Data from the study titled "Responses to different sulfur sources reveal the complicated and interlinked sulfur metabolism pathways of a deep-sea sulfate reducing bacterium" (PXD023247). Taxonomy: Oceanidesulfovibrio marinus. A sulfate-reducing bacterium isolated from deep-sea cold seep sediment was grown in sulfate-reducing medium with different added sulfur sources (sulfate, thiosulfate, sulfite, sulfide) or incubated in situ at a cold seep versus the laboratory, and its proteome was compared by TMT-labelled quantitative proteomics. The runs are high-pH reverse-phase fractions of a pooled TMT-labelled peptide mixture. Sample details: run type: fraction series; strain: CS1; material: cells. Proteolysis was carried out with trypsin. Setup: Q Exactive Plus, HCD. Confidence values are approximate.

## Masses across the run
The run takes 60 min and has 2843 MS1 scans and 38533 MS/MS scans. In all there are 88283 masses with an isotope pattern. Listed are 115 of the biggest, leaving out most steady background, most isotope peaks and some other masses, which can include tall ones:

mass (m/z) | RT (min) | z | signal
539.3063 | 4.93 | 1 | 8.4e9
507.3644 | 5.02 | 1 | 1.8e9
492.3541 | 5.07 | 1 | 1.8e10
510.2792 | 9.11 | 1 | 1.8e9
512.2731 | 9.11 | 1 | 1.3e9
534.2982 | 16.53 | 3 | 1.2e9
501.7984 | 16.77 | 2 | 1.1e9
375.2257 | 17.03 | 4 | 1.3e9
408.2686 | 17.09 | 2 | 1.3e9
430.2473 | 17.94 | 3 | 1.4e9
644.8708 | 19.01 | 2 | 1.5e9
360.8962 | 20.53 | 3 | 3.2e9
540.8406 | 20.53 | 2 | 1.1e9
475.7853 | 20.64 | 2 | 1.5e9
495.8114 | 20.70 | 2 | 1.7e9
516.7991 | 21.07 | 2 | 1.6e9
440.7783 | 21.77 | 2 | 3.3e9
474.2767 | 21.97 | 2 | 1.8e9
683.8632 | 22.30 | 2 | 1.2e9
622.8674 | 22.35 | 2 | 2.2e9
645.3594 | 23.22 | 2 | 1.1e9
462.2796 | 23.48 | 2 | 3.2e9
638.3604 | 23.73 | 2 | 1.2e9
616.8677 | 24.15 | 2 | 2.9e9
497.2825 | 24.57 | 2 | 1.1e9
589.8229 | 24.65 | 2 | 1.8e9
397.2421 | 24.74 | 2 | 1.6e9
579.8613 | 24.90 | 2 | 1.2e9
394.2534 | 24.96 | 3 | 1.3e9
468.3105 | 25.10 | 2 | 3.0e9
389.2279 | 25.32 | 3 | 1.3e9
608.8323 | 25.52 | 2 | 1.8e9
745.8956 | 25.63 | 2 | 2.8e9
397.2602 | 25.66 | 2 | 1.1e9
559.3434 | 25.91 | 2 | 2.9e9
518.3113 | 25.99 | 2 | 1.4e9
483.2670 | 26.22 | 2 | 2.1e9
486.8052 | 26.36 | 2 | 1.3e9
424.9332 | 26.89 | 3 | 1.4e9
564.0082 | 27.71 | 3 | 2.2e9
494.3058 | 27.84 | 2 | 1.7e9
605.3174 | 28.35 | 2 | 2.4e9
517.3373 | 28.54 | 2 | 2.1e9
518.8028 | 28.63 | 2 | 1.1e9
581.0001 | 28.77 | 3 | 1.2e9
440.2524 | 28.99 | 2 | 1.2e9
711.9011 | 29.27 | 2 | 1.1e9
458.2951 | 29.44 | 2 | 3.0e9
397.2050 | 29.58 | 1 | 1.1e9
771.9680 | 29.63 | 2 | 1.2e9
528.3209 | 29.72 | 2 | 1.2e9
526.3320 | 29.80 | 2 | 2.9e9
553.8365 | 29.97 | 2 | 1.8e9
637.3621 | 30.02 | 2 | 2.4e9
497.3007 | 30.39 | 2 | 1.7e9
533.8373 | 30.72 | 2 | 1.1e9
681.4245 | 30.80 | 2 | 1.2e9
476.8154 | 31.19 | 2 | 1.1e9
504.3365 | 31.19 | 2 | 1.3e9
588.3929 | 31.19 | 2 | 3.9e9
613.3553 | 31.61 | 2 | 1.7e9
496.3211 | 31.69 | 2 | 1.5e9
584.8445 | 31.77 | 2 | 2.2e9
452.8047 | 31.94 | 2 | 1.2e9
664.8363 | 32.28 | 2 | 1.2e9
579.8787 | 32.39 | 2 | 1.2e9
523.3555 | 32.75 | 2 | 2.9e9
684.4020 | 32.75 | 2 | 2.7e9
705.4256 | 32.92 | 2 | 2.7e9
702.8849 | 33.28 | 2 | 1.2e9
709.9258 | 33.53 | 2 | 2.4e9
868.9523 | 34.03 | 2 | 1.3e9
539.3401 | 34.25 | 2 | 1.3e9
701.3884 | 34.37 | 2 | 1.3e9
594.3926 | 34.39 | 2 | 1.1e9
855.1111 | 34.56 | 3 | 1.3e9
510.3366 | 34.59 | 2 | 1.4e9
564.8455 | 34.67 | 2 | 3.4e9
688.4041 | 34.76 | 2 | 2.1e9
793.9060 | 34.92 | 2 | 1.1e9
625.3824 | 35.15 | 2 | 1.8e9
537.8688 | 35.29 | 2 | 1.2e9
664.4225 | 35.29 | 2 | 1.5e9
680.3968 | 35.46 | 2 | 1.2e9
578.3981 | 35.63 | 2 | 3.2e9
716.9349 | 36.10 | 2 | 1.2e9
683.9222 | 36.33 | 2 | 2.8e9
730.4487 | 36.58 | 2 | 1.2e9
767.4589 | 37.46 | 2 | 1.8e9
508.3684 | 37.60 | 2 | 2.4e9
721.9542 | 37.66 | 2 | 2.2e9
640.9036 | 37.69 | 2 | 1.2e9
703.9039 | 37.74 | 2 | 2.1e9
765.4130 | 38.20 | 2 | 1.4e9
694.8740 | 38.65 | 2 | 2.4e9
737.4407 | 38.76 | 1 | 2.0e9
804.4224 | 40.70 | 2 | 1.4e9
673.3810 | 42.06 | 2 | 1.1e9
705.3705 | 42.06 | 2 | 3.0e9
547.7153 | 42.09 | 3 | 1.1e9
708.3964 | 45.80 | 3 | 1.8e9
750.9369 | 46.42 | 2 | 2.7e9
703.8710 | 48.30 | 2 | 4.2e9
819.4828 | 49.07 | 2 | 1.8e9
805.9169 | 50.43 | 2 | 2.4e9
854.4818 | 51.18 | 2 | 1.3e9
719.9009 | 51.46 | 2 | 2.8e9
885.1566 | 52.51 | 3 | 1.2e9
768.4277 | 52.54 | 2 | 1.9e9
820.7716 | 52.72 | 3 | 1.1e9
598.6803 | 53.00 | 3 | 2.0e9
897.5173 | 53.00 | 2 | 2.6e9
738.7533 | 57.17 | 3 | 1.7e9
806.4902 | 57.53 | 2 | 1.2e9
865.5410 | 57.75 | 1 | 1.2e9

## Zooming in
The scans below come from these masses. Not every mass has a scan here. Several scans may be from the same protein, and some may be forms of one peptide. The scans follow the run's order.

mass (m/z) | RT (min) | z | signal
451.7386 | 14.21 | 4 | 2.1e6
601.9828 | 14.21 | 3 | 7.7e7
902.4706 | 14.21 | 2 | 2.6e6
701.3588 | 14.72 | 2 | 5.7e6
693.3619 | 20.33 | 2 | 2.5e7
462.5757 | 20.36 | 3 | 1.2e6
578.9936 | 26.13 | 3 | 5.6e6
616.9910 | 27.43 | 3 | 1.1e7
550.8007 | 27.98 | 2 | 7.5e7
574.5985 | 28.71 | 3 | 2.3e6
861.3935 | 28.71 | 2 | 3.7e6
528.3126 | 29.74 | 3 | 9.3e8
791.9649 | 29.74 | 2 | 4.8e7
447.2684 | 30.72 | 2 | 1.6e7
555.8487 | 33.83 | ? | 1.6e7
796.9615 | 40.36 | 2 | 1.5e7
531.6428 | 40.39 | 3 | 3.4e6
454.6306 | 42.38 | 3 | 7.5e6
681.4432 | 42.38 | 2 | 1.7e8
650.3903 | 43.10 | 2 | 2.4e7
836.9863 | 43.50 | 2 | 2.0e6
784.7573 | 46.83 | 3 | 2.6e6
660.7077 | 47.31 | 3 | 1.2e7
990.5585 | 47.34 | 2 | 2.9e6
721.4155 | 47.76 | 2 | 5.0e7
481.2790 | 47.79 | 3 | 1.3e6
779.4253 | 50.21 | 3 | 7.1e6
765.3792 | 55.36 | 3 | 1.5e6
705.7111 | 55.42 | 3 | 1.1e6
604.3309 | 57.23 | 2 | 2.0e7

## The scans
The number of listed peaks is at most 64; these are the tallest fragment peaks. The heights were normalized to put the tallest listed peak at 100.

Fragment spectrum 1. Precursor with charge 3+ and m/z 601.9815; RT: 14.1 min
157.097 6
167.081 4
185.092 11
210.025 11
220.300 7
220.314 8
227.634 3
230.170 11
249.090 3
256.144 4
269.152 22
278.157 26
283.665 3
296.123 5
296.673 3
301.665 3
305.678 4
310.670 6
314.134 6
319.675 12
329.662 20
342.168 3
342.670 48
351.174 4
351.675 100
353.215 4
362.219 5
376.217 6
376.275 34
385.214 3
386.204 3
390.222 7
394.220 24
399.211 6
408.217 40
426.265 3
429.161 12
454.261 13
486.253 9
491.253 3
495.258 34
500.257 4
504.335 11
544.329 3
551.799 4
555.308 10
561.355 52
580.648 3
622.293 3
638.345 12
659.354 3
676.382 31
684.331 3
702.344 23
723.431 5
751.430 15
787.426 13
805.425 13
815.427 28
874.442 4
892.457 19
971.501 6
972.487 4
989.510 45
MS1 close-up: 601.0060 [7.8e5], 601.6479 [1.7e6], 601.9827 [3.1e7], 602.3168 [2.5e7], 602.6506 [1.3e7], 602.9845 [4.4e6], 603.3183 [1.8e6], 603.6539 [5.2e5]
Putative IDs:
#1 (tmt)-SHTM(ox)LPSEDGQK(tmt) - 99%
Protein: Hydrogenase iron-sulfur subunit (E8L03_09640, A0ABX6NEY9)
Peak assignments: 157.10 internal PS-CO; 167.08 internal PS-H2O; 185.09 internal PS; 227.63 b2++; 230.17 intact tag; 249.09 internal TM(ox); 269.15 b3-H2O++; 278.16 b3++; 296.12 internal PSE-H2O; 314.13 internal PSE; 342.67 b4-H2O++; 351.68 b4++; 376.28 y1+; 399.21 b5-H2O++; 408.22 b5++; 426.27 a2+; 429.16 internal PSED; 454.26 b2+; 486.25 y7-H2O++; 491.25 b7-H2O++; 495.26 y7++; 500.26 b7++; 504.34 y2+; 544.33 y3-NH3+; 551.80 y8++; 555.31 b3+; 561.36 y3+; 580.65 p-CH4SO+++; 622.29 b9++; 638.35 b4-CH4SO+; 659.35 y4-NH3+; 676.38 y4+; 684.33 b4-H2O+; 702.34 b4+; 751.43 b5-CH4SO+; 805.43 y5+; 815.43 b5+; 874.44 y6-H2O+; 892.46 y6+; 971.50 y7-H2O+; 972.49 y7-NH3+; 989.51 y7+

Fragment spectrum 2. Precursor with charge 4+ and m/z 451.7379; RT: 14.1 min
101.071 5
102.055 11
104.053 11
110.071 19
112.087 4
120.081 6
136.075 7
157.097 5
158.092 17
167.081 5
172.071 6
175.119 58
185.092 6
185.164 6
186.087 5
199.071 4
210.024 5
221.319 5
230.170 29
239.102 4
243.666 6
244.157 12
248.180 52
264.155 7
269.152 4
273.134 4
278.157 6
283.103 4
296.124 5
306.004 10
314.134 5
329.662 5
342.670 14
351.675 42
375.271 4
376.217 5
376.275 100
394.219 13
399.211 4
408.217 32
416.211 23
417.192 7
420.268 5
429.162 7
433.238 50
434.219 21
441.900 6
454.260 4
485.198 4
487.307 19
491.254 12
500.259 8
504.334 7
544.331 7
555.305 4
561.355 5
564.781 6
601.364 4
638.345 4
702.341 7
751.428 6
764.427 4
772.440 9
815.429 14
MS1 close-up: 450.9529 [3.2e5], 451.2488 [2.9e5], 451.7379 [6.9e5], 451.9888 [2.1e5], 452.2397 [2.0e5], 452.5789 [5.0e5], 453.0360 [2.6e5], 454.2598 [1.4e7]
Same neutral mass as scan 1, at another charge and at about the same time. Shared peaks include scan 1's b4+, b4++, b5+, b5++, b7++, y1+, y2+ and y3+.
Putative IDs:
#1 (tmt)-SHTM(ox)LPSEDGQK(tmt) - 99%
Protein: Hydrogenase iron-sulfur subunit (E8L03_09640, A0ABX6NEY9)
Peak assignments: 101.07 imm(Q); 102.06 imm(E); 104.05 imm(M); 110.07 imm(H); 157.10 internal PS-CO; 158.09 internal GQ-CO; 167.08 internal PS-H2O; 185.09 internal PS; 186.09 internal GQ; 230.17 intact tag; 244.16 y2-NH3++; 269.15 b3-H2O++; 278.16 b3++; 296.12 internal PSE-H2O; 314.13 internal PSE; 342.67 b4-H2O++; 351.68 b4++; 376.28 y1+; 399.21 b5-H2O++; 408.22 b5++; 429.16 internal PSED; 454.26 b2+; 487.31 y2-NH3+; 491.25 b7-H2O++; 500.26 b7++; 504.33 y2+; 544.33 y3-NH3+; 555.31 b3+; 561.36 y3+; 564.78 b8++; 638.35 b4-CH4SO+; 702.34 b4+; 751.43 b5-CH4SO+; 815.43 b5+

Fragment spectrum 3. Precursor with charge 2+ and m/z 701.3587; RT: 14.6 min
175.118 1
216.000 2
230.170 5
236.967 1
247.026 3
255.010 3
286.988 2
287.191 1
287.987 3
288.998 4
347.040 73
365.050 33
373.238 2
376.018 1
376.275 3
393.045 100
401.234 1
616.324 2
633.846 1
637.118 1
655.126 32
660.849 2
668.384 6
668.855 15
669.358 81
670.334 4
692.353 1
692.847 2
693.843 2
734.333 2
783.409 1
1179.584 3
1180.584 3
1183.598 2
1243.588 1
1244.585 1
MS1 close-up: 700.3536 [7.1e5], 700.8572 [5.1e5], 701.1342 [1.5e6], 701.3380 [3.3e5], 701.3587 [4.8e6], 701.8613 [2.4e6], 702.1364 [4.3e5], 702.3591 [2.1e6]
Putative IDs:
#1 (tmt)-GNAM(ox)DYEK(tmt) - 90%
Protein: Choline dehydrogenase (betA, A0ABX6NM91)
Peak assignments: 230.17 intact tag; 287.19 b1+; 373.24 a2+; 376.28 y1+; 401.23 b2+; 668.38 y3+; 669.36 p-CH4SO++; 670.33 b5-CH4SO+; 692.35 p-H2O++; 692.85 p-NH3++; 734.33 b5+; 783.41 y4+

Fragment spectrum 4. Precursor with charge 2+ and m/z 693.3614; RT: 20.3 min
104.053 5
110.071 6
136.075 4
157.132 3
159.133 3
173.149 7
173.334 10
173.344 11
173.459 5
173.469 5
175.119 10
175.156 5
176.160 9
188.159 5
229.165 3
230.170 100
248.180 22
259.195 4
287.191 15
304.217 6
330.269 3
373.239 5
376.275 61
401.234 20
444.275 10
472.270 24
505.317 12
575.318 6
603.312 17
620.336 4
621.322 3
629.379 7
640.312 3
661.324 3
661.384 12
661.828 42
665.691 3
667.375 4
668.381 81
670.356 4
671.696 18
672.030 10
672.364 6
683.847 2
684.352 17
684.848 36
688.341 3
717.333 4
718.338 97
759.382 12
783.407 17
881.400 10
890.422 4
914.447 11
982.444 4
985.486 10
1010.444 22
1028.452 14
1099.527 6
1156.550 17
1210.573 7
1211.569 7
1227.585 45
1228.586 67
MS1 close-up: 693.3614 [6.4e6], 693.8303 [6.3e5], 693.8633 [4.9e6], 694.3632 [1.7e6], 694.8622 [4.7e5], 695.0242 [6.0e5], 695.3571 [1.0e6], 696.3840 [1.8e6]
Relative to scan 3, the neutral mass is about 15.99 Da lighter. Recurring here: scan 3's b1+, b2+, y1+, y3+ and y4+. Moved by the same mass: that scan's b5+ to 718.34.
Putative IDs:
#1 (tmt)-GNAMDYEK(tmt) - 99%
Protein: Choline dehydrogenase (betA, A0ABX6NM91)
Peak assignments: 104.05 imm(M); 136.08 imm(Y); 230.17 intact tag; 259.20 a1+; 287.19 b1+; 373.24 a2+; 376.28 y1+; 401.23 b2+; 444.28 a3+; 472.27 b3+; 505.32 y2+; 575.32 a4+; 603.31 b4+; 668.38 y3+; 684.35 p-H2O++; 684.85 p-NH3++; 718.34 b5+; 783.41 y4+; 881.40 b6+; 914.45 y5+; 982.44 a7+; 985.49 y6+; 1010.44 b7+; 1099.53 y7+

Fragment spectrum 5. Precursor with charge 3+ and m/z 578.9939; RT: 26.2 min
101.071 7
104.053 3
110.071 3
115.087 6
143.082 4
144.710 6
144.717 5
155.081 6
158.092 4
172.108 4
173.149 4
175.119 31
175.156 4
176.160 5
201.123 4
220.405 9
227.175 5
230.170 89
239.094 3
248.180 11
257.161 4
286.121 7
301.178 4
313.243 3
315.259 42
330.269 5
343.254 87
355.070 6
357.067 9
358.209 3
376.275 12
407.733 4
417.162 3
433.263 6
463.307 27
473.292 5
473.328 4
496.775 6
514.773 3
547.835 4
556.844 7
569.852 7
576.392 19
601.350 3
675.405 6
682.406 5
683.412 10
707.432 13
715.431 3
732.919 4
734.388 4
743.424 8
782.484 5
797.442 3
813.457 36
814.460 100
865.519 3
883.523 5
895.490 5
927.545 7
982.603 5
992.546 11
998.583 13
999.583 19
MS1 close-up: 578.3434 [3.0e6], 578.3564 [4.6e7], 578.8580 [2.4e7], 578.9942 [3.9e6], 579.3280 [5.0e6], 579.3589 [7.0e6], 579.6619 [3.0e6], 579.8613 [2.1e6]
Putative IDs:
#1 AAQDK(tmt)PGMMLSK(tmt) - 99%
Protein: Hydrogenase iron-sulfur subunit (E8L03_09640, A0ABX6NEY9)
Peak assignments: 101.07 imm(Q); 104.05 imm(M); 115.09 a2+; 143.08 b2+; 230.17 intact tag; 376.28 y1+; 463.31 y2+; 496.78 y7++; 514.77 b8++; 576.39 y3+; 675.41 y8++; 707.43 y4+; 715.43 a5+; 732.92 y9++; 743.42 b5+; 895.49 y6+; 992.55 y7+

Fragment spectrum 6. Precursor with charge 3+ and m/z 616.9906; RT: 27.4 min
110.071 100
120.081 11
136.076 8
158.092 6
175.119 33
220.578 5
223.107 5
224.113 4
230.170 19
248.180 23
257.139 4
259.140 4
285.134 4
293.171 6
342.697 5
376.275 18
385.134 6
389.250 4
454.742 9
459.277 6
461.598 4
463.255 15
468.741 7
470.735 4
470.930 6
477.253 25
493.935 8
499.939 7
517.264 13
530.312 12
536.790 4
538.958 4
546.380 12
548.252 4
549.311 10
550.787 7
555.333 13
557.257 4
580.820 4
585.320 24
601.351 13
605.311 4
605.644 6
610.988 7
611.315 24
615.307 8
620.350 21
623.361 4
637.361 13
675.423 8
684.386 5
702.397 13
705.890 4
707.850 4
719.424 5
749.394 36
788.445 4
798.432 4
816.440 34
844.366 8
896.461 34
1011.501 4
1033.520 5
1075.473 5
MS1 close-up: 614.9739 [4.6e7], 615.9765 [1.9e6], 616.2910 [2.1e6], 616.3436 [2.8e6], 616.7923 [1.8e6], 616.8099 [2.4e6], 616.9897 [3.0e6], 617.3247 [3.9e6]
Putative IDs:
#1 (tmt)-TGAAATNHFEAGGFIR - 99%
Protein: Choline dehydrogenase (betA, A0ABX6NM91)
Peak assignments: 110.07 imm(H); 120.08 imm(F); 158.09 y1-NH3+; 175.12 y1+; 230.17 intact tag; 257.14 internal HF-CO; 285.13 internal HF; 459.28 b3+; 468.74 b8-NH3++; 477.25 b8++; 517.26 y9++; 530.31 b4+; 549.31 y5+; 550.79 b9++; 601.35 b5+; 610.99 p-H2O+++; 611.32 p-NH3+++; 615.31 b10++; 620.35 y6+; 684.39 b6-H2O+; 702.40 b6+; 707.85 b13++; 749.39 y7+; 788.45 a7+; 798.43 b7-H2O+; 816.44 b7+; 896.46 y8+; 1033.52 y9+

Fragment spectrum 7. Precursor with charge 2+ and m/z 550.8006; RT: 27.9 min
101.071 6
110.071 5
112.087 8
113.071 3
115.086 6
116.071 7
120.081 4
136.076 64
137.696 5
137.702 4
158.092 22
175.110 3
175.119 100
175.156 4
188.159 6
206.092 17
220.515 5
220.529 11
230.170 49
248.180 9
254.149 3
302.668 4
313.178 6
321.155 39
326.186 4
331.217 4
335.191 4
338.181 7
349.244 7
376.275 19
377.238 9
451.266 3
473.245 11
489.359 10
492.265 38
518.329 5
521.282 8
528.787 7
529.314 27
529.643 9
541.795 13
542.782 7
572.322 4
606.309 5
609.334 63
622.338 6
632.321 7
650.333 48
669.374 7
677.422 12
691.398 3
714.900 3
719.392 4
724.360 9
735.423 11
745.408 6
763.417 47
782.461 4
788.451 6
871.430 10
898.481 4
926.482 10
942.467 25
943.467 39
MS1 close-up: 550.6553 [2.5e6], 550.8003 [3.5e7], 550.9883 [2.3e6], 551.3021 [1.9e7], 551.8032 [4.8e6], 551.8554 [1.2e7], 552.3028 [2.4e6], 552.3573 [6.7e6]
Putative IDs:
#1 (tmt)-FDGTIYR - 95%
Protein: Choline dehydrogenase (betA, A0ABX6NM91)
Peak assignments: 112.09 imm(R-NH3); 120.08 imm(F); 136.08 imm(Y); 158.09 y1-NH3+; 175.12 y1+; 230.17 intact tag; 321.16 y2-NH3+; 338.18 y2+; 349.24 a1+; 377.24 b1+; 451.27 y3+; 492.27 b2+; 541.80 p-H2O++; 609.33 y5+; 622.34 a4+; 632.32 b4-H2O+; 650.33 b4+; 724.36 y6+; 735.42 a5+; 745.41 b5-H2O+; 763.42 b5+; 898.48 a6+; 926.48 b6+

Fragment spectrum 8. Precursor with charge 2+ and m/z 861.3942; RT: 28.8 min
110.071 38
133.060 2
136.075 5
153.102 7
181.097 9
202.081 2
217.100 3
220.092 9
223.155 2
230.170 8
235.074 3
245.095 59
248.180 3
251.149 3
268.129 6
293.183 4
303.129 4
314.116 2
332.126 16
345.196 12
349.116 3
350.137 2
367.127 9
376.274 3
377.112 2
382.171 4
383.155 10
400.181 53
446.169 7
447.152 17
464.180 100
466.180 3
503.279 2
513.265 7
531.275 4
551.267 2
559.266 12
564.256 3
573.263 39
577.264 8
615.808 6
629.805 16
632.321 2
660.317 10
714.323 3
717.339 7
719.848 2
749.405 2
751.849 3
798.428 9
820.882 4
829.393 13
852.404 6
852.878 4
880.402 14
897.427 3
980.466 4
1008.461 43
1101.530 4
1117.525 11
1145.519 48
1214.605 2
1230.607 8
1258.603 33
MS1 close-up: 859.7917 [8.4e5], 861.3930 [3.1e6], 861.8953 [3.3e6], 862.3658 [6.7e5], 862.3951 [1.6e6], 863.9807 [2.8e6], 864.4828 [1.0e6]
Putative IDs:
#1 (tmt)-DWEGYQHLPM(ox)SN - 99%
Protein: Hydrogenase iron-sulfur subunit (E8L03_09640, A0ABX6NEY9)
Peak assignments: 110.07 imm(H); 133.06 y1+; 136.08 imm(Y); 202.08 y2-H2O+; 217.10 internal PM(ox)-CO; 220.09 y2+; 223.16 internal HL-CO; 230.17 intact tag; 235.07 internal M(ox)S; 245.10 internal PM(ox); 251.15 internal HL; 303.13 y3-CH4SO+; 314.12 internal PM(ox)S-H2O; 332.13 internal PM(ox)S; 345.20 b1+; 349.12 y3-H2O+; 350.14 internal EGY; 367.13 y3+; 400.18 y4-CH4SO+; 446.17 y4-H2O+; 447.15 y4-NH3+; 464.18 y4+; 503.28 a2+; 513.27 b2-H2O+; 531.28 b2+; 564.26 b7-H2O++; 573.26 b7++; 577.26 y5+; 629.81 b8++; 632.32 a3+; 660.32 b3+; 714.32 y6+; 717.34 b4+; 751.85 b10++; 829.39 p-CH4SO++; 852.40 a5+; 852.88 p-NH3++; 880.40 b5+; 980.47 a6+; 1008.46 b6+; 1117.53 a7+; 1145.52 b7+; 1230.61 a8+; 1258.60 b8+

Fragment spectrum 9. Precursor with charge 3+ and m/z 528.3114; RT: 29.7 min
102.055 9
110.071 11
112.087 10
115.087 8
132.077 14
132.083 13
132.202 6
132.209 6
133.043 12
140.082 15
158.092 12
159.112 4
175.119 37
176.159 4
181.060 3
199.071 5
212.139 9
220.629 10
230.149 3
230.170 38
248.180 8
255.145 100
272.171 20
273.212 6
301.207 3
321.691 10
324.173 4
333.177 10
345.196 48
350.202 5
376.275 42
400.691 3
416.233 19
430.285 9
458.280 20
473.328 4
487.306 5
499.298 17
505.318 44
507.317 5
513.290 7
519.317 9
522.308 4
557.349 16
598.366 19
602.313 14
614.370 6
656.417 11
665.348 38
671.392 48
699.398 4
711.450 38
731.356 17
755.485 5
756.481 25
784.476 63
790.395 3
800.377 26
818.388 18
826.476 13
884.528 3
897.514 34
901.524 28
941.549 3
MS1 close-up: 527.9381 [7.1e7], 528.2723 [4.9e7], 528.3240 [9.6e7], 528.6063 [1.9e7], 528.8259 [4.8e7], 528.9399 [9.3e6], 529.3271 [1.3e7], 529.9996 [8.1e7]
Putative IDs:
#1 (tmt)-LIAEVEGHEK(tmt) - 90%
Protein: Hydrogenase iron-sulfur subunit (E8L03_09640, A0ABX6NEY9)
Peak assignments: 102.06 imm(E); 110.07 imm(H); 230.17 intact tag; 321.69 y3++; 350.20 y4++; 376.28 y1+; 487.31 y2-H2O+; 505.32 y2+; 522.31 p-H2O+++; 656.42 b4+; 699.40 y4+; 755.49 b5+; 884.53 b6+; 941.55 b7+

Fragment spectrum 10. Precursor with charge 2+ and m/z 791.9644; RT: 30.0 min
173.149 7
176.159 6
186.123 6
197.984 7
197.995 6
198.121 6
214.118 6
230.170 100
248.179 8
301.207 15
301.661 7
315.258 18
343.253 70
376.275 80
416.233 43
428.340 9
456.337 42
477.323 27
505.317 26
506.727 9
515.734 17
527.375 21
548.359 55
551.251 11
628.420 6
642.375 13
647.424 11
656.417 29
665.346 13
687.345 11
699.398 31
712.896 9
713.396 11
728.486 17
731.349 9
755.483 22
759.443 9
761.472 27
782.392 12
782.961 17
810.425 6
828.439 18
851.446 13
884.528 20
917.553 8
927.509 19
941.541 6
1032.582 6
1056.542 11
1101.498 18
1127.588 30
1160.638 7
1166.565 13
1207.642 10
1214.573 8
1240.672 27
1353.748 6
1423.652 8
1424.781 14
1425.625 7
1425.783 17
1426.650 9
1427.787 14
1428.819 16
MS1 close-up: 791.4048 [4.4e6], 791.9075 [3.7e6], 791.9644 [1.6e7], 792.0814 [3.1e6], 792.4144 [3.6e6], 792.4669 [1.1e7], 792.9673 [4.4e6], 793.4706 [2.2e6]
Same neutral mass as scan 9, at another charge and at about the same time. The peaks in common include scan 9's b4+, b5+, b6+, b7+, y1+, y2+ and y4+.
Putative IDs:
#1 (tmt)-LIAEVEGHEK(tmt) - 99%
Protein: Hydrogenase iron-sulfur subunit (E8L03_09640, A0ABX6NEY9)
Peak assignments: 230.17 intact tag; 315.26 a1+; 343.25 b1+; 376.28 y1+; 428.34 a2+; 456.34 b2+; 505.32 y2+; 527.38 b3+; 628.42 a4+; 642.38 y3+; 656.42 b4+; 699.40 y4+; 755.48 b5+; 782.96 p-H2O++; 810.43 y5-H2O+; 828.44 y5+; 884.53 b6+; 927.51 y6+; 941.54 b7+; 1056.54 y7+; 1127.59 y8+; 1207.64 b9+; 1240.67 y9+
Further peaks fit a co-eluting peptide: (tmt)-ADWESVC(cam)EK(tmt)/2 at m/z 791.40, with 416.23 b2+; 665.35 y3+; 731.35 b4+; 851.45 y5+; 1166.57 y7+

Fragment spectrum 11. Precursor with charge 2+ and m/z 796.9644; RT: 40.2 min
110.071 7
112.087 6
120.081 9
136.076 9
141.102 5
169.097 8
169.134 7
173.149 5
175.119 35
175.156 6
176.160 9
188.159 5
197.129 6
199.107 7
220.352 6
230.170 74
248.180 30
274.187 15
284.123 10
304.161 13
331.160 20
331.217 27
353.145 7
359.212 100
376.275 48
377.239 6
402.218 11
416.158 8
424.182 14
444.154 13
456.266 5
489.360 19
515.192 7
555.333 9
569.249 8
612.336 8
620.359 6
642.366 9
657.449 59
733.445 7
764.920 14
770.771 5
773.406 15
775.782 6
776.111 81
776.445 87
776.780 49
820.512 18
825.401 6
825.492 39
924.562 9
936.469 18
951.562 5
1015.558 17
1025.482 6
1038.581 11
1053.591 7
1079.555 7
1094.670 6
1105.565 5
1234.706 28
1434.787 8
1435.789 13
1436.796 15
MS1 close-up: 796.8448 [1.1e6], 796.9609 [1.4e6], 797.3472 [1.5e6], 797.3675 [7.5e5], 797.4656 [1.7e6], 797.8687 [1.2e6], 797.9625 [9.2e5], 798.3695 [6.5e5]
Putative IDs:
#1 (tmt)-EPVSMYPALK(tmt) - 99%
Protein: Choline dehydrogenase (betA, A0ABX6NM91)
Peak assignments: 136.08 imm(Y); 230.17 intact tag; 331.22 a1+; 359.21 b1+; 376.28 y1+; 456.27 b2+; 489.36 y2+; 555.33 b3+; 642.37 b4+; 657.45 y4+; 773.41 b5+; 820.51 y5+; 936.47 b6+; 1038.58 y7+; 1234.71 y9+

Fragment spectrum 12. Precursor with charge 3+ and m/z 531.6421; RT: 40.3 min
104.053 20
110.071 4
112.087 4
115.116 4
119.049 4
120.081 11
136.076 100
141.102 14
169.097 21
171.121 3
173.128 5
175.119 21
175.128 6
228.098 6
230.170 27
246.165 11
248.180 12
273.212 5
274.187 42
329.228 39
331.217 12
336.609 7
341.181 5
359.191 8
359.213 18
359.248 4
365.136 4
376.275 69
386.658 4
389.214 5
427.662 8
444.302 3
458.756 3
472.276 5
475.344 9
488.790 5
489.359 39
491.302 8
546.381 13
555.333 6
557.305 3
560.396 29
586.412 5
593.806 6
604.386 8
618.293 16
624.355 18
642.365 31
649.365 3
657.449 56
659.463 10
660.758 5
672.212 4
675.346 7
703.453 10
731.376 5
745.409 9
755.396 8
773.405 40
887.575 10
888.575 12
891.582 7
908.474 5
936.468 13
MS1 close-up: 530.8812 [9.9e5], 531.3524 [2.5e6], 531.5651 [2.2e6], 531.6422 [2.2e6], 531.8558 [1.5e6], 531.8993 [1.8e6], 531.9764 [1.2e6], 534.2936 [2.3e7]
Same neutral mass as scan 11, in a different charge state and at about the same time. The peaks in common include that scan's b1+, b3+, b4+, b5+, b6+, y1+, y2+ and y4+.
Putative IDs:
#1 (tmt)-EPVSMYPALK(tmt) - 99%
Protein: Choline dehydrogenase (betA, A0ABX6NM91)
Peak assignments: 104.05 imm(M); 136.08 imm(Y); 141.10 internal PA-CO; 169.10 internal PA; 230.17 intact tag; 329.23 y4++; 331.22 a1+; 359.21 b1+; 359.25 y1-NH3+; 376.28 y1+; 489.36 y2+; 555.33 b3+; 560.40 y3+; 624.36 b4-H2O+; 642.37 b4+; 657.45 y4+; 745.41 a5+; 755.40 b5-H2O+; 773.41 b5+; 908.47 a6+; 936.47 b6+

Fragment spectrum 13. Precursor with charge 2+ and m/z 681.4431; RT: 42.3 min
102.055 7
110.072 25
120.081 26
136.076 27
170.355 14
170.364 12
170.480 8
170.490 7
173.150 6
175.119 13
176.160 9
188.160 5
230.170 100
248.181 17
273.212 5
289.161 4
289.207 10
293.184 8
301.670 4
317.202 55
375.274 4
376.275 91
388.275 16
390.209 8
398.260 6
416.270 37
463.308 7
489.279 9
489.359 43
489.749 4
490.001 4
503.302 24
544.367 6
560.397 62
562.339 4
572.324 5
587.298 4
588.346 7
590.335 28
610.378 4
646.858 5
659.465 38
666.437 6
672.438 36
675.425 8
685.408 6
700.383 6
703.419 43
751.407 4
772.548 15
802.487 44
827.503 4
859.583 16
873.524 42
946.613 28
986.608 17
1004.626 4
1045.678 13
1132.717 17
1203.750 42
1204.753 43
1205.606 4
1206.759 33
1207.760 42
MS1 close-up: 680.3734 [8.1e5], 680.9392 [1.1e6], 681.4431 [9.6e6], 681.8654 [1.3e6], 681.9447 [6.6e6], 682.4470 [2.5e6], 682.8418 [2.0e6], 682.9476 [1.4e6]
Putative IDs:
#1 (tmt)-SVSSLVALK(tmt) - 99%
Protein: Hydrogenase iron-sulfur subunit (E8L03_09640, A0ABX6NEY9)
Peak assignments: 230.17 intact tag; 289.21 a1+; 317.20 b1+; 376.28 y1+; 388.28 a2+; 398.26 b2-H2O+; 416.27 b2+; 489.36 y2+; 503.30 b3+; 560.40 y3+; 562.34 a4+; 572.32 b4-H2O+; 590.34 b4+; 659.47 y4+; 672.44 p-H2O++; 675.43 a5+; 685.41 b5-H2O+; 703.42 b5+; 772.55 y5+; 802.49 b6+; 859.58 y6+; 873.52 b7+; 946.61 y7+; 986.61 b8+; 1045.68 y8+

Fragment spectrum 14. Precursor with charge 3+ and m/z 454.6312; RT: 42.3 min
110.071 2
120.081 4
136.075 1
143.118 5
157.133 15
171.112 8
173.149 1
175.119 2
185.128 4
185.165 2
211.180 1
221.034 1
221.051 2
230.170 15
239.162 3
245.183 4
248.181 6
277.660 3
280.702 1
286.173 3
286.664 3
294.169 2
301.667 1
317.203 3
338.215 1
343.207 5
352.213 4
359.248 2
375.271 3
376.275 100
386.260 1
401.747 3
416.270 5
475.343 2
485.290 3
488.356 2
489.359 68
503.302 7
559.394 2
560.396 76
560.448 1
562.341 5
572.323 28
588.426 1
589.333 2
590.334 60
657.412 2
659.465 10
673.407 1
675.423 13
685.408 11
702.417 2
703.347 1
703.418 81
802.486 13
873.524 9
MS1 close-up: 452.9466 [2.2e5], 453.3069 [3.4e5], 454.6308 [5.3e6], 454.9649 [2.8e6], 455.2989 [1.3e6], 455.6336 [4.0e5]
Same neutral mass as scan 13, at another charge and at about the same time. Recurring here: scan 13's b4+, b5+, b6+, b7+, y1+, y2+, y3+ and y4+.
Putative IDs:
#1 (tmt)-SVSSLVALK(tmt) - 99%
Protein: Hydrogenase iron-sulfur subunit (E8L03_09640, A0ABX6NEY9)
Peak assignments: 143.12 internal VA-CO; 157.13 internal AL-CO; 171.11 internal VA; 185.13 internal AL; 230.17 intact tag; 245.18 y2++; 280.70 y3++; 317.20 b1+; 359.25 y1-NH3+; 376.28 y1+; 416.27 b2+; 485.29 b3-H2O+; 489.36 y2+; 503.30 b3+; 560.40 y3+; 562.34 a4+; 572.32 b4-H2O+; 590.33 b4+; 659.47 y4+; 675.42 a5+; 685.41 b5-H2O+; 703.42 b5+; 802.49 b6+; 873.52 b7+

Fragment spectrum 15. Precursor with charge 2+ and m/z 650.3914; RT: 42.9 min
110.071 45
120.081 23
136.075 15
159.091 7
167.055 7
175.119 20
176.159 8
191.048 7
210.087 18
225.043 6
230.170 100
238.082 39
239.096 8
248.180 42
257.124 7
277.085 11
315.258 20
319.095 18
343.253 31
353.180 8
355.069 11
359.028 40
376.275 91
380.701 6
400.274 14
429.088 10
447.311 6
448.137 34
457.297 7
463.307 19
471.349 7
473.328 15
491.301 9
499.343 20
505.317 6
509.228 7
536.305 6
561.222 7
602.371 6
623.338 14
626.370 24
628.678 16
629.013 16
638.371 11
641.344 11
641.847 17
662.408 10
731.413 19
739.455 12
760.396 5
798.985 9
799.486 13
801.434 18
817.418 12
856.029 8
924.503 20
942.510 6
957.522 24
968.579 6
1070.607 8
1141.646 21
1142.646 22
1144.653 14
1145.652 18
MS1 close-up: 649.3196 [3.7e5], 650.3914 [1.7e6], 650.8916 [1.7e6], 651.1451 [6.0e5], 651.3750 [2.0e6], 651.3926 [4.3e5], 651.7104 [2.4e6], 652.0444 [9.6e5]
Putative IDs:
#1 (tmt)-IGVYFDK(tmt) - 99%
Protein: Hydrogenase iron-sulfur subunit (E8L03_09640, A0ABX6NEY9)
Peak assignments: 120.08 imm(F); 136.08 imm(Y); 230.17 intact tag; 315.26 a1+; 343.25 b1+; 376.28 y1+; 400.27 b2+; 471.35 a3+; 491.30 y2+; 499.34 b3+; 638.37 y3+; 662.41 b4+; 801.43 y4+; 924.50 b6+; 957.52 y6+

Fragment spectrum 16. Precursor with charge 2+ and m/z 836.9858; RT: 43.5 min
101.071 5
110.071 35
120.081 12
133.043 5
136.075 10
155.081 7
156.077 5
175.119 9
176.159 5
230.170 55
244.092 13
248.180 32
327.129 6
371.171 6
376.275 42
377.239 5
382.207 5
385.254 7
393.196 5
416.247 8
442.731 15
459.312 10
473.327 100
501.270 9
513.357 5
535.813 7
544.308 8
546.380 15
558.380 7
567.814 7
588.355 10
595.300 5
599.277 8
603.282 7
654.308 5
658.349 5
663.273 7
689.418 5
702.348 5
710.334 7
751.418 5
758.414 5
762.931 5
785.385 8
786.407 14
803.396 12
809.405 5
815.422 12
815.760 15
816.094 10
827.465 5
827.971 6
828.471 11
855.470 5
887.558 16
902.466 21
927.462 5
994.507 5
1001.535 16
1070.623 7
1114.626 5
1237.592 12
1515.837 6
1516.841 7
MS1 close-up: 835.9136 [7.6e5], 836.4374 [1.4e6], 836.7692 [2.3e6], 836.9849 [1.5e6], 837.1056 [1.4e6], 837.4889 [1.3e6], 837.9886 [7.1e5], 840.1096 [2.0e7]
Putative IDs:
#1 (tmt)-WQNQPMIGLK(tmt) - 99%
Protein: Choline dehydrogenase (betA, A0ABX6NM91)
Peak assignments: 101.07 imm(Q); 230.17 intact tag; 376.28 y1+; 416.25 b1+; 544.31 b2+; 546.38 y3+; 658.35 b3+; 758.41 a4+; 786.41 b4+; 827.97 p-H2O++; 828.47 p-NH3++; 887.56 y6+

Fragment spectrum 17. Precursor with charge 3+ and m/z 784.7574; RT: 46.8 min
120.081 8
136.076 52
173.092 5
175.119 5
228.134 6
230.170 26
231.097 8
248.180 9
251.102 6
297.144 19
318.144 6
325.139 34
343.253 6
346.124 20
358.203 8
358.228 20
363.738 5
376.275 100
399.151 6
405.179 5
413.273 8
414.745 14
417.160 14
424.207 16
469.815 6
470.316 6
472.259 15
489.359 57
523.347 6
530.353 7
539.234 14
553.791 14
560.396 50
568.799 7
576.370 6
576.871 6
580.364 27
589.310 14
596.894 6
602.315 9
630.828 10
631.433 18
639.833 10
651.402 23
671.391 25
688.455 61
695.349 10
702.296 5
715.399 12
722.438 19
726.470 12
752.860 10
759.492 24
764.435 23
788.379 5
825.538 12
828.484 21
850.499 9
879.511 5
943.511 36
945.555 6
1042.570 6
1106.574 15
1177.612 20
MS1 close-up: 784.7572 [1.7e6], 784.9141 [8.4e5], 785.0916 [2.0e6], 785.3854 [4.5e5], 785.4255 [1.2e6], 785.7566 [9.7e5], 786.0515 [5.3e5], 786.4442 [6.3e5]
Putative IDs:
#1 (tmt)-QPM(ox)LLDYATEDAAGAALK(tmt) - 99%
Protein: Hydrogenase iron-sulfur subunit (E8L03_09640, A0ABX6NEY9)
Peak assignments: 136.08 imm(Y); 173.09 internal AT; 230.17 intact tag; 231.10 internal TE; 346.12 internal TED; 358.23 b1+; 376.28 y1+; 417.16 internal ATED; 489.36 y2+; 560.40 y3+; 602.32 b3+; 631.43 y4+; 651.40 b4-CH4SO+; 688.46 y5+; 715.40 b4+; 759.49 y6+; 828.48 b5+; 879.51 b6-CH4SO+; 943.51 b6+; 945.56 y8+; 1042.57 b7-CH4SO+; 1106.57 b7+; 1177.61 b8+

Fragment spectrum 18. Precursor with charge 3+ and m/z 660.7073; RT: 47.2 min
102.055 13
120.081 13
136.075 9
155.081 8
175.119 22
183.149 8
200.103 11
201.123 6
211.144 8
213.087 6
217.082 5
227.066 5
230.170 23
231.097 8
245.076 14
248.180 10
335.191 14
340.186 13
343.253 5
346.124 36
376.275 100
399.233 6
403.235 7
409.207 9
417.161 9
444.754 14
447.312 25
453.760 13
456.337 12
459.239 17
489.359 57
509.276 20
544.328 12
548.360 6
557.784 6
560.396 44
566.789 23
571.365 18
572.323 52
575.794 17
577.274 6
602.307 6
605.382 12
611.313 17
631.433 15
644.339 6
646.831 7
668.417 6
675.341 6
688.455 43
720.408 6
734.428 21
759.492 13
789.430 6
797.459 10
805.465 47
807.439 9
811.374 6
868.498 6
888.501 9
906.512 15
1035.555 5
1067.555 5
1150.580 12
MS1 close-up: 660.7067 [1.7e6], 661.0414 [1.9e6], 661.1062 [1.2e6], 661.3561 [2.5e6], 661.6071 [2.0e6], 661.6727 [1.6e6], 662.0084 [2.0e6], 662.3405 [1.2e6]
Relative to scan 17, this peptide measures about 372.15 Da lighter. The peaks in common include scan 17's y1+, y2+, y3+, y4+, y5+ and y6+. Moved by the same mass: scan 17's b4+ to 343.25 (b1+ here), b5+ to 456.34 (b2+ here), b6+ to 571.37 (b3+ here), b7+ to 734.43 (b4+ here), b8+ to 805.47 (b5+ here).
Putative IDs:
#1 (tmt)-LLDYATEDAAGAALK(tmt) - 99%
Protein: Hydrogenase iron-sulfur subunit (E8L03_09640, A0ABX6NEY9)
Peak assignments: 102.06 imm(E); 136.08 imm(Y); 200.10 internal AAG; 213.09 internal TE-H2O; 217.08 internal ED-CO; 227.07 internal ED-H2O; 230.17 intact tag; 231.10 internal TE; 245.08 internal ED; 343.25 b1+; 346.12 internal TED; 376.28 y1+; 417.16 internal ATED; 456.34 b2+; 489.36 y2+; 560.40 y3+; 571.37 b3+; 631.43 y4+; 688.46 y5+; 734.43 b4+; 759.49 y6+; 805.47 b5+; 888.50 b6-H2O+; 906.51 b6+; 1035.56 b7+; 1150.58 b8+

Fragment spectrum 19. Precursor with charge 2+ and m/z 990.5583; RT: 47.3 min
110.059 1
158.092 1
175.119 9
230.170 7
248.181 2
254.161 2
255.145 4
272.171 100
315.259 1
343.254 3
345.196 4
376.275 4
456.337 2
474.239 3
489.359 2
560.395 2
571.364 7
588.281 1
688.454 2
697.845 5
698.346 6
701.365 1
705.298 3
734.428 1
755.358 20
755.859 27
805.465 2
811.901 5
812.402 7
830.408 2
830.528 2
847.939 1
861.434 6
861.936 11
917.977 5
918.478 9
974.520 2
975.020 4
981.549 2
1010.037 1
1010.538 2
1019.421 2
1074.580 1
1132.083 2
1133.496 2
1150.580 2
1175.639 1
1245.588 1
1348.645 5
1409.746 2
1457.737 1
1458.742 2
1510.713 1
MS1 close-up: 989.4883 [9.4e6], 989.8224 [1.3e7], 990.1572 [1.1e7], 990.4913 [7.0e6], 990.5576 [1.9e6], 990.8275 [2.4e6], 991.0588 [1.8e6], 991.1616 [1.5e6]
The same neutral mass as scan 18, in a different charge state and at about the same time. Recurring here: that scan's b3+, b4+, b5+, b8+, y1+, y2+, y3+ and y5+.
Putative IDs:
#1 (tmt)-LLDYATEDAAGAALK(tmt) - 90%
Protein: Hydrogenase iron-sulfur subunit (E8L03_09640, A0ABX6NEY9)
Peak assignments: 230.17 intact tag; 315.26 a1+; 343.25 b1+; 376.28 y1+; 456.34 b2+; 489.36 y2+; 560.40 y3+; 571.36 b3+; 688.45 y5+; 734.43 b4+; 805.47 b5+; 830.53 y7+; 981.55 p-H2O++; 1150.58 b8+; 1175.64 y10+; 1409.75 y12+

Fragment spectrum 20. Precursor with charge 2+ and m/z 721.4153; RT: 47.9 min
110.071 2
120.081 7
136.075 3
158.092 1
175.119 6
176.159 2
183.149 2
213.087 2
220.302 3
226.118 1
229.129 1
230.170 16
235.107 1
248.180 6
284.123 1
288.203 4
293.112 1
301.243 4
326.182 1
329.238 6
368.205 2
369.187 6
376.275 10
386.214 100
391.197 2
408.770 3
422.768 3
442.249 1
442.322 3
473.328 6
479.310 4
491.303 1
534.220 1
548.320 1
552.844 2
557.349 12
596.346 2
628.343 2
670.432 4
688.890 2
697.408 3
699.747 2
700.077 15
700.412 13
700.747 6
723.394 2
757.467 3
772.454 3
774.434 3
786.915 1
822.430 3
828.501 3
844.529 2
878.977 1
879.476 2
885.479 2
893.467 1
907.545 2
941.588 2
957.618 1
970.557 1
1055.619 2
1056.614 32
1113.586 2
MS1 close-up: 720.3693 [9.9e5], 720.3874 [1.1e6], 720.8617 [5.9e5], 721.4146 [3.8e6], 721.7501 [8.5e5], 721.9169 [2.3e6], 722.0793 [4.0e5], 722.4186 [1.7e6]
Putative IDs:
#1 (tmt)-VLDLSALDPGGR - 99%
Protein: Hydrogenase iron-sulfur subunit (E8L03_09640, A0ABX6NEY9)
Peak assignments: 158.09 y1-NH3+; 175.12 y1+; 213.09 internal DP; 230.17 intact tag; 301.24 a1+; 329.24 b1+; 368.21 y4-H2O+; 369.19 y4-NH3+; 386.21 y4+; 442.32 b2+; 557.35 b3+; 670.43 b4+; 757.47 b5+; 828.50 b6+; 885.48 y9+; 941.59 b7+; 1056.61 b8+; 1113.59 y11+

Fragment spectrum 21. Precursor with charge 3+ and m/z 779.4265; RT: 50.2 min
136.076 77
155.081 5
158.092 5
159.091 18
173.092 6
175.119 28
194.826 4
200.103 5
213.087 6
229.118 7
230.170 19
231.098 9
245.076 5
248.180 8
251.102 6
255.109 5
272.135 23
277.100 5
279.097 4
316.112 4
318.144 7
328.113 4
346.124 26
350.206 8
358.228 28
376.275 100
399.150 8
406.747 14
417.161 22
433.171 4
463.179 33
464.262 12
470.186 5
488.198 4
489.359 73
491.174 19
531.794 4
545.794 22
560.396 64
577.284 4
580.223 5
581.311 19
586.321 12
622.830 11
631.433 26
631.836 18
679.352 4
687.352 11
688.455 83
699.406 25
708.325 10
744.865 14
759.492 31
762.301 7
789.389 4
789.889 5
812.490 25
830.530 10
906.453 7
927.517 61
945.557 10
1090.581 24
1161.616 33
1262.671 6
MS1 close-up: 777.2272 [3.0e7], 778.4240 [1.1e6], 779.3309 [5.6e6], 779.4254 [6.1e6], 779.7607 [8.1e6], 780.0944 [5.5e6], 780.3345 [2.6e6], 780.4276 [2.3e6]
Against scan 17, the neutral mass is about 15.99 Da lighter. Recurring here: scan 17's b1+, y1+, y2+, y3+, y4+, y5+, y6+ and y8+. Shifted by that mass: scan 17's b3+ to 586.32, b4+ to 699.41, b5+ to 812.49, b6+ to 927.52, b7+ to 1090.58.
Putative IDs:
#1 (tmt)-QPMLLDYATEDAAGAALK(tmt) - 99%
Protein: Hydrogenase iron-sulfur subunit (E8L03_09640, A0ABX6NEY9)
Peak assignments: 136.08 imm(Y); 155.08 internal AT-H2O; 173.09 internal AT; 200.10 internal AAG; 213.09 internal TE-H2O; 229.12 internal LD; 230.17 intact tag; 231.10 internal TE; 245.08 internal ED; 251.10 internal DY-CO; 279.10 internal DY; 316.11 internal EDA; 328.11 internal TED-H2O; 346.12 internal TED; 358.23 b1+; 376.28 y1+; 417.16 internal ATED; 489.36 y2+; 560.40 y3+; 586.32 b3+; 631.43 y4+; 688.46 y5+; 699.41 b4+; 759.49 y6+; 812.49 b5+; 830.53 y7+; 927.52 b6+; 945.56 y8+; 1090.58 b7+; 1161.62 b8+; 1262.67 b9+

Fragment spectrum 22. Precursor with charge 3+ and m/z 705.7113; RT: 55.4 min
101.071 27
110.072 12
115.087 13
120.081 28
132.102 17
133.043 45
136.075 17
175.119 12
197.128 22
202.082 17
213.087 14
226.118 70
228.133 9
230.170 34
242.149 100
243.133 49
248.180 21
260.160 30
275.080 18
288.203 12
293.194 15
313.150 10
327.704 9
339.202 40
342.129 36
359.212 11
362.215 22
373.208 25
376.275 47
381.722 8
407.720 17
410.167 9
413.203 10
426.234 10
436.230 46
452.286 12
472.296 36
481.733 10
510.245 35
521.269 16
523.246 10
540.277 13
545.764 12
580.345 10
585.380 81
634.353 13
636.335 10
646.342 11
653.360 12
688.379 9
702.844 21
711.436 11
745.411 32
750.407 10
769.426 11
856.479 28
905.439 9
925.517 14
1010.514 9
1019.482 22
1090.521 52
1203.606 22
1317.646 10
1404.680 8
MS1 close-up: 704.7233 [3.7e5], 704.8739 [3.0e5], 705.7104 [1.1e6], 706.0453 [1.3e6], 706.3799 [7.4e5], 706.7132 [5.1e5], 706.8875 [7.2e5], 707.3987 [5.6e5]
Putative IDs:
#1 (tmt)-EIIC(cam)C(cam)GGAINSPQLLQL - 99%
Protein: Choline dehydrogenase (betA, A0ABX6NM91)
Peak assignments: 101.07 imm(Q); 132.10 y1+; 133.04 imm(C(cam)); 230.17 intact tag; 242.15 y2-H2O+; 243.13 y2-NH3+; 260.16 y2+; 275.08 internal C(cam)GG; 313.15 internal SPQ; 339.20 internal PQL; 359.21 b1+; 426.23 internal SPQL; 452.29 internal PQLL; 472.30 b2+; 580.35 internal PQLLQ; 585.38 b3+; 711.44 y6+; 745.41 b4+; 905.44 b5+; 1019.48 b7+; 1090.52 b8+; 1203.61 b9+; 1317.65 b10+; 1404.68 b11+

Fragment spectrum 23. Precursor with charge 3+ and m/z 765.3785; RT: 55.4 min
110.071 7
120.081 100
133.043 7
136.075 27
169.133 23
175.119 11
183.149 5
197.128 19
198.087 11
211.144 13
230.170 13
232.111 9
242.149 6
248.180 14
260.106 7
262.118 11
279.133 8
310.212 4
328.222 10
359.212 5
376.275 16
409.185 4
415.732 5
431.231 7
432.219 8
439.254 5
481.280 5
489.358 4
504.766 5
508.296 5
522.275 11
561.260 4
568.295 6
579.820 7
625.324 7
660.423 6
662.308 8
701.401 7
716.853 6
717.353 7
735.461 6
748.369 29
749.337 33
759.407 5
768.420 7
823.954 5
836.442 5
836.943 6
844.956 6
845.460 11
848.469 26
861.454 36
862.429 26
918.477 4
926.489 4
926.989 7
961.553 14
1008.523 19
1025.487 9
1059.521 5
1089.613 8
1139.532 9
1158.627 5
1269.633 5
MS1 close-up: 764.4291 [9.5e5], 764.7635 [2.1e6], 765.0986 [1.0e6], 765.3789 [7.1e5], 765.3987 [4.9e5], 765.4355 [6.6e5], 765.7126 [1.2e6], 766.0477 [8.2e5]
Putative IDs:
#1 (tmt)-EYPEIFFNYLSTEQER - 99%
Protein: Choline dehydrogenase (betA, A0ABX6NM91)
Peak assignments: 120.08 imm(F); 136.08 imm(Y); 175.12 y1+; 230.17 intact tag; 262.12 internal FN; 359.21 b1+; 409.19 internal FFN; 432.22 y3+; 522.28 b2+; 561.26 y4+; 662.31 y5+; 748.37 b4+; 749.34 y6+; 861.45 b5+; 862.43 y7+; 1008.52 b6+; 1025.49 y8+; 1139.53 y9+; 1269.63 b8+

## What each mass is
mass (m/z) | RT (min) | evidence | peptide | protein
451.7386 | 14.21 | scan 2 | (tmt)-SHTM(ox)LPSEDGQK(tmt) | Hydrogenase iron-sulfur subunit (A0ABX6NEY9)
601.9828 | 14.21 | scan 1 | (tmt)-SHTM(ox)LPSEDGQK(tmt) | Hydrogenase iron-sulfur subunit (A0ABX6NEY9)
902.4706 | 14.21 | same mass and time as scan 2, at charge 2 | (tmt)-SHTM(ox)LPSEDGQK(tmt) | Hydrogenase iron-sulfur subunit (A0ABX6NEY9)
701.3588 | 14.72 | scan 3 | (tmt)-GNAM(ox)DYEK(tmt) | betA
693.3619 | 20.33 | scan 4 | (tmt)-GNAMDYEK(tmt) | betA
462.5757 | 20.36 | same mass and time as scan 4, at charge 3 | (tmt)-GNAMDYEK(tmt) | betA
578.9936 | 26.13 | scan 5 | AAQDK(tmt)PGMMLSK(tmt) | Hydrogenase iron-sulfur subunit (A0ABX6NEY9)
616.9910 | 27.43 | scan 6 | (tmt)-TGAAATNHFEAGGFIR | betA
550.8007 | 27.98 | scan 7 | (tmt)-FDGTIYR | betA
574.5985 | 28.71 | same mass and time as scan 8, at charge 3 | (tmt)-DWEGYQHLPM(ox)SN | Hydrogenase iron-sulfur subunit (A0ABX6NEY9)
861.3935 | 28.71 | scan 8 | (tmt)-DWEGYQHLPM(ox)SN | Hydrogenase iron-sulfur subunit (A0ABX6NEY9)
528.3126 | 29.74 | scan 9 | (tmt)-LIAEVEGHEK(tmt) | Hydrogenase iron-sulfur subunit (A0ABX6NEY9)
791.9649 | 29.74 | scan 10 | (tmt)-LIAEVEGHEK(tmt) | Hydrogenase iron-sulfur subunit (A0ABX6NEY9)
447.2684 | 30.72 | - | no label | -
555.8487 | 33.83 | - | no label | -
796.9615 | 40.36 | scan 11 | (tmt)-EPVSMYPALK(tmt) | betA
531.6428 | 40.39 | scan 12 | (tmt)-EPVSMYPALK(tmt) | betA
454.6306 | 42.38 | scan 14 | (tmt)-SVSSLVALK(tmt) | Hydrogenase iron-sulfur subunit (A0ABX6NEY9)
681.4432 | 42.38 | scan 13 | (tmt)-SVSSLVALK(tmt) | Hydrogenase iron-sulfur subunit (A0ABX6NEY9)
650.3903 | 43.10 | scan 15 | (tmt)-IGVYFDK(tmt) | Hydrogenase iron-sulfur subunit (A0ABX6NEY9)
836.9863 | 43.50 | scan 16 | (tmt)-WQNQPMIGLK(tmt) | betA
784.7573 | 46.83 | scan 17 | (tmt)-QPM(ox)LLDYATEDAAGAALK(tmt) | Hydrogenase iron-sulfur subunit (A0ABX6NEY9)
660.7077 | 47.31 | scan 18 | (tmt)-LLDYATEDAAGAALK(tmt) | Hydrogenase iron-sulfur subunit (A0ABX6NEY9)
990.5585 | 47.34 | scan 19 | (tmt)-LLDYATEDAAGAALK(tmt) | Hydrogenase iron-sulfur subunit (A0ABX6NEY9)
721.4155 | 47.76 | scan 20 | (tmt)-VLDLSALDPGGR | Hydrogenase iron-sulfur subunit (A0ABX6NEY9)
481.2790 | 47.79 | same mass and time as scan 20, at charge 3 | (tmt)-VLDLSALDPGGR | Hydrogenase iron-sulfur subunit (A0ABX6NEY9)
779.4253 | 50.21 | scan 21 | (tmt)-QPMLLDYATEDAAGAALK(tmt) | Hydrogenase iron-sulfur subunit (A0ABX6NEY9)
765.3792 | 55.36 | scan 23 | (tmt)-EYPEIFFNYLSTEQER | betA
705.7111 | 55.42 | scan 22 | (tmt)-EIIC(cam)C(cam)GGAINSPQLLQL | betA
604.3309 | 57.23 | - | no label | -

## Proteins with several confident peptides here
- Scans 1, 2, 5, 8, 9, 10, 13, 14, 15, 17, 18, 19, 20 and 21: 9 peptides of Hydrogenase iron-sulfur subunit (E8L03_09640, A0ABX6NEY9). These scans cover residues 5-11, 40-51, 209-218, 310-321, 354-374, 407-418 and 511-528 of its 766 residues.
- Scans 3, 4, 6, 7, 11, 12, 16, 22 and 23: 7 peptides of Choline dehydrogenase (betA, A0ABX6NM91). These scans cover residues 101-108, 188-194, 250-266, 307-326, 332-347 and 403-418 of its 555 residues.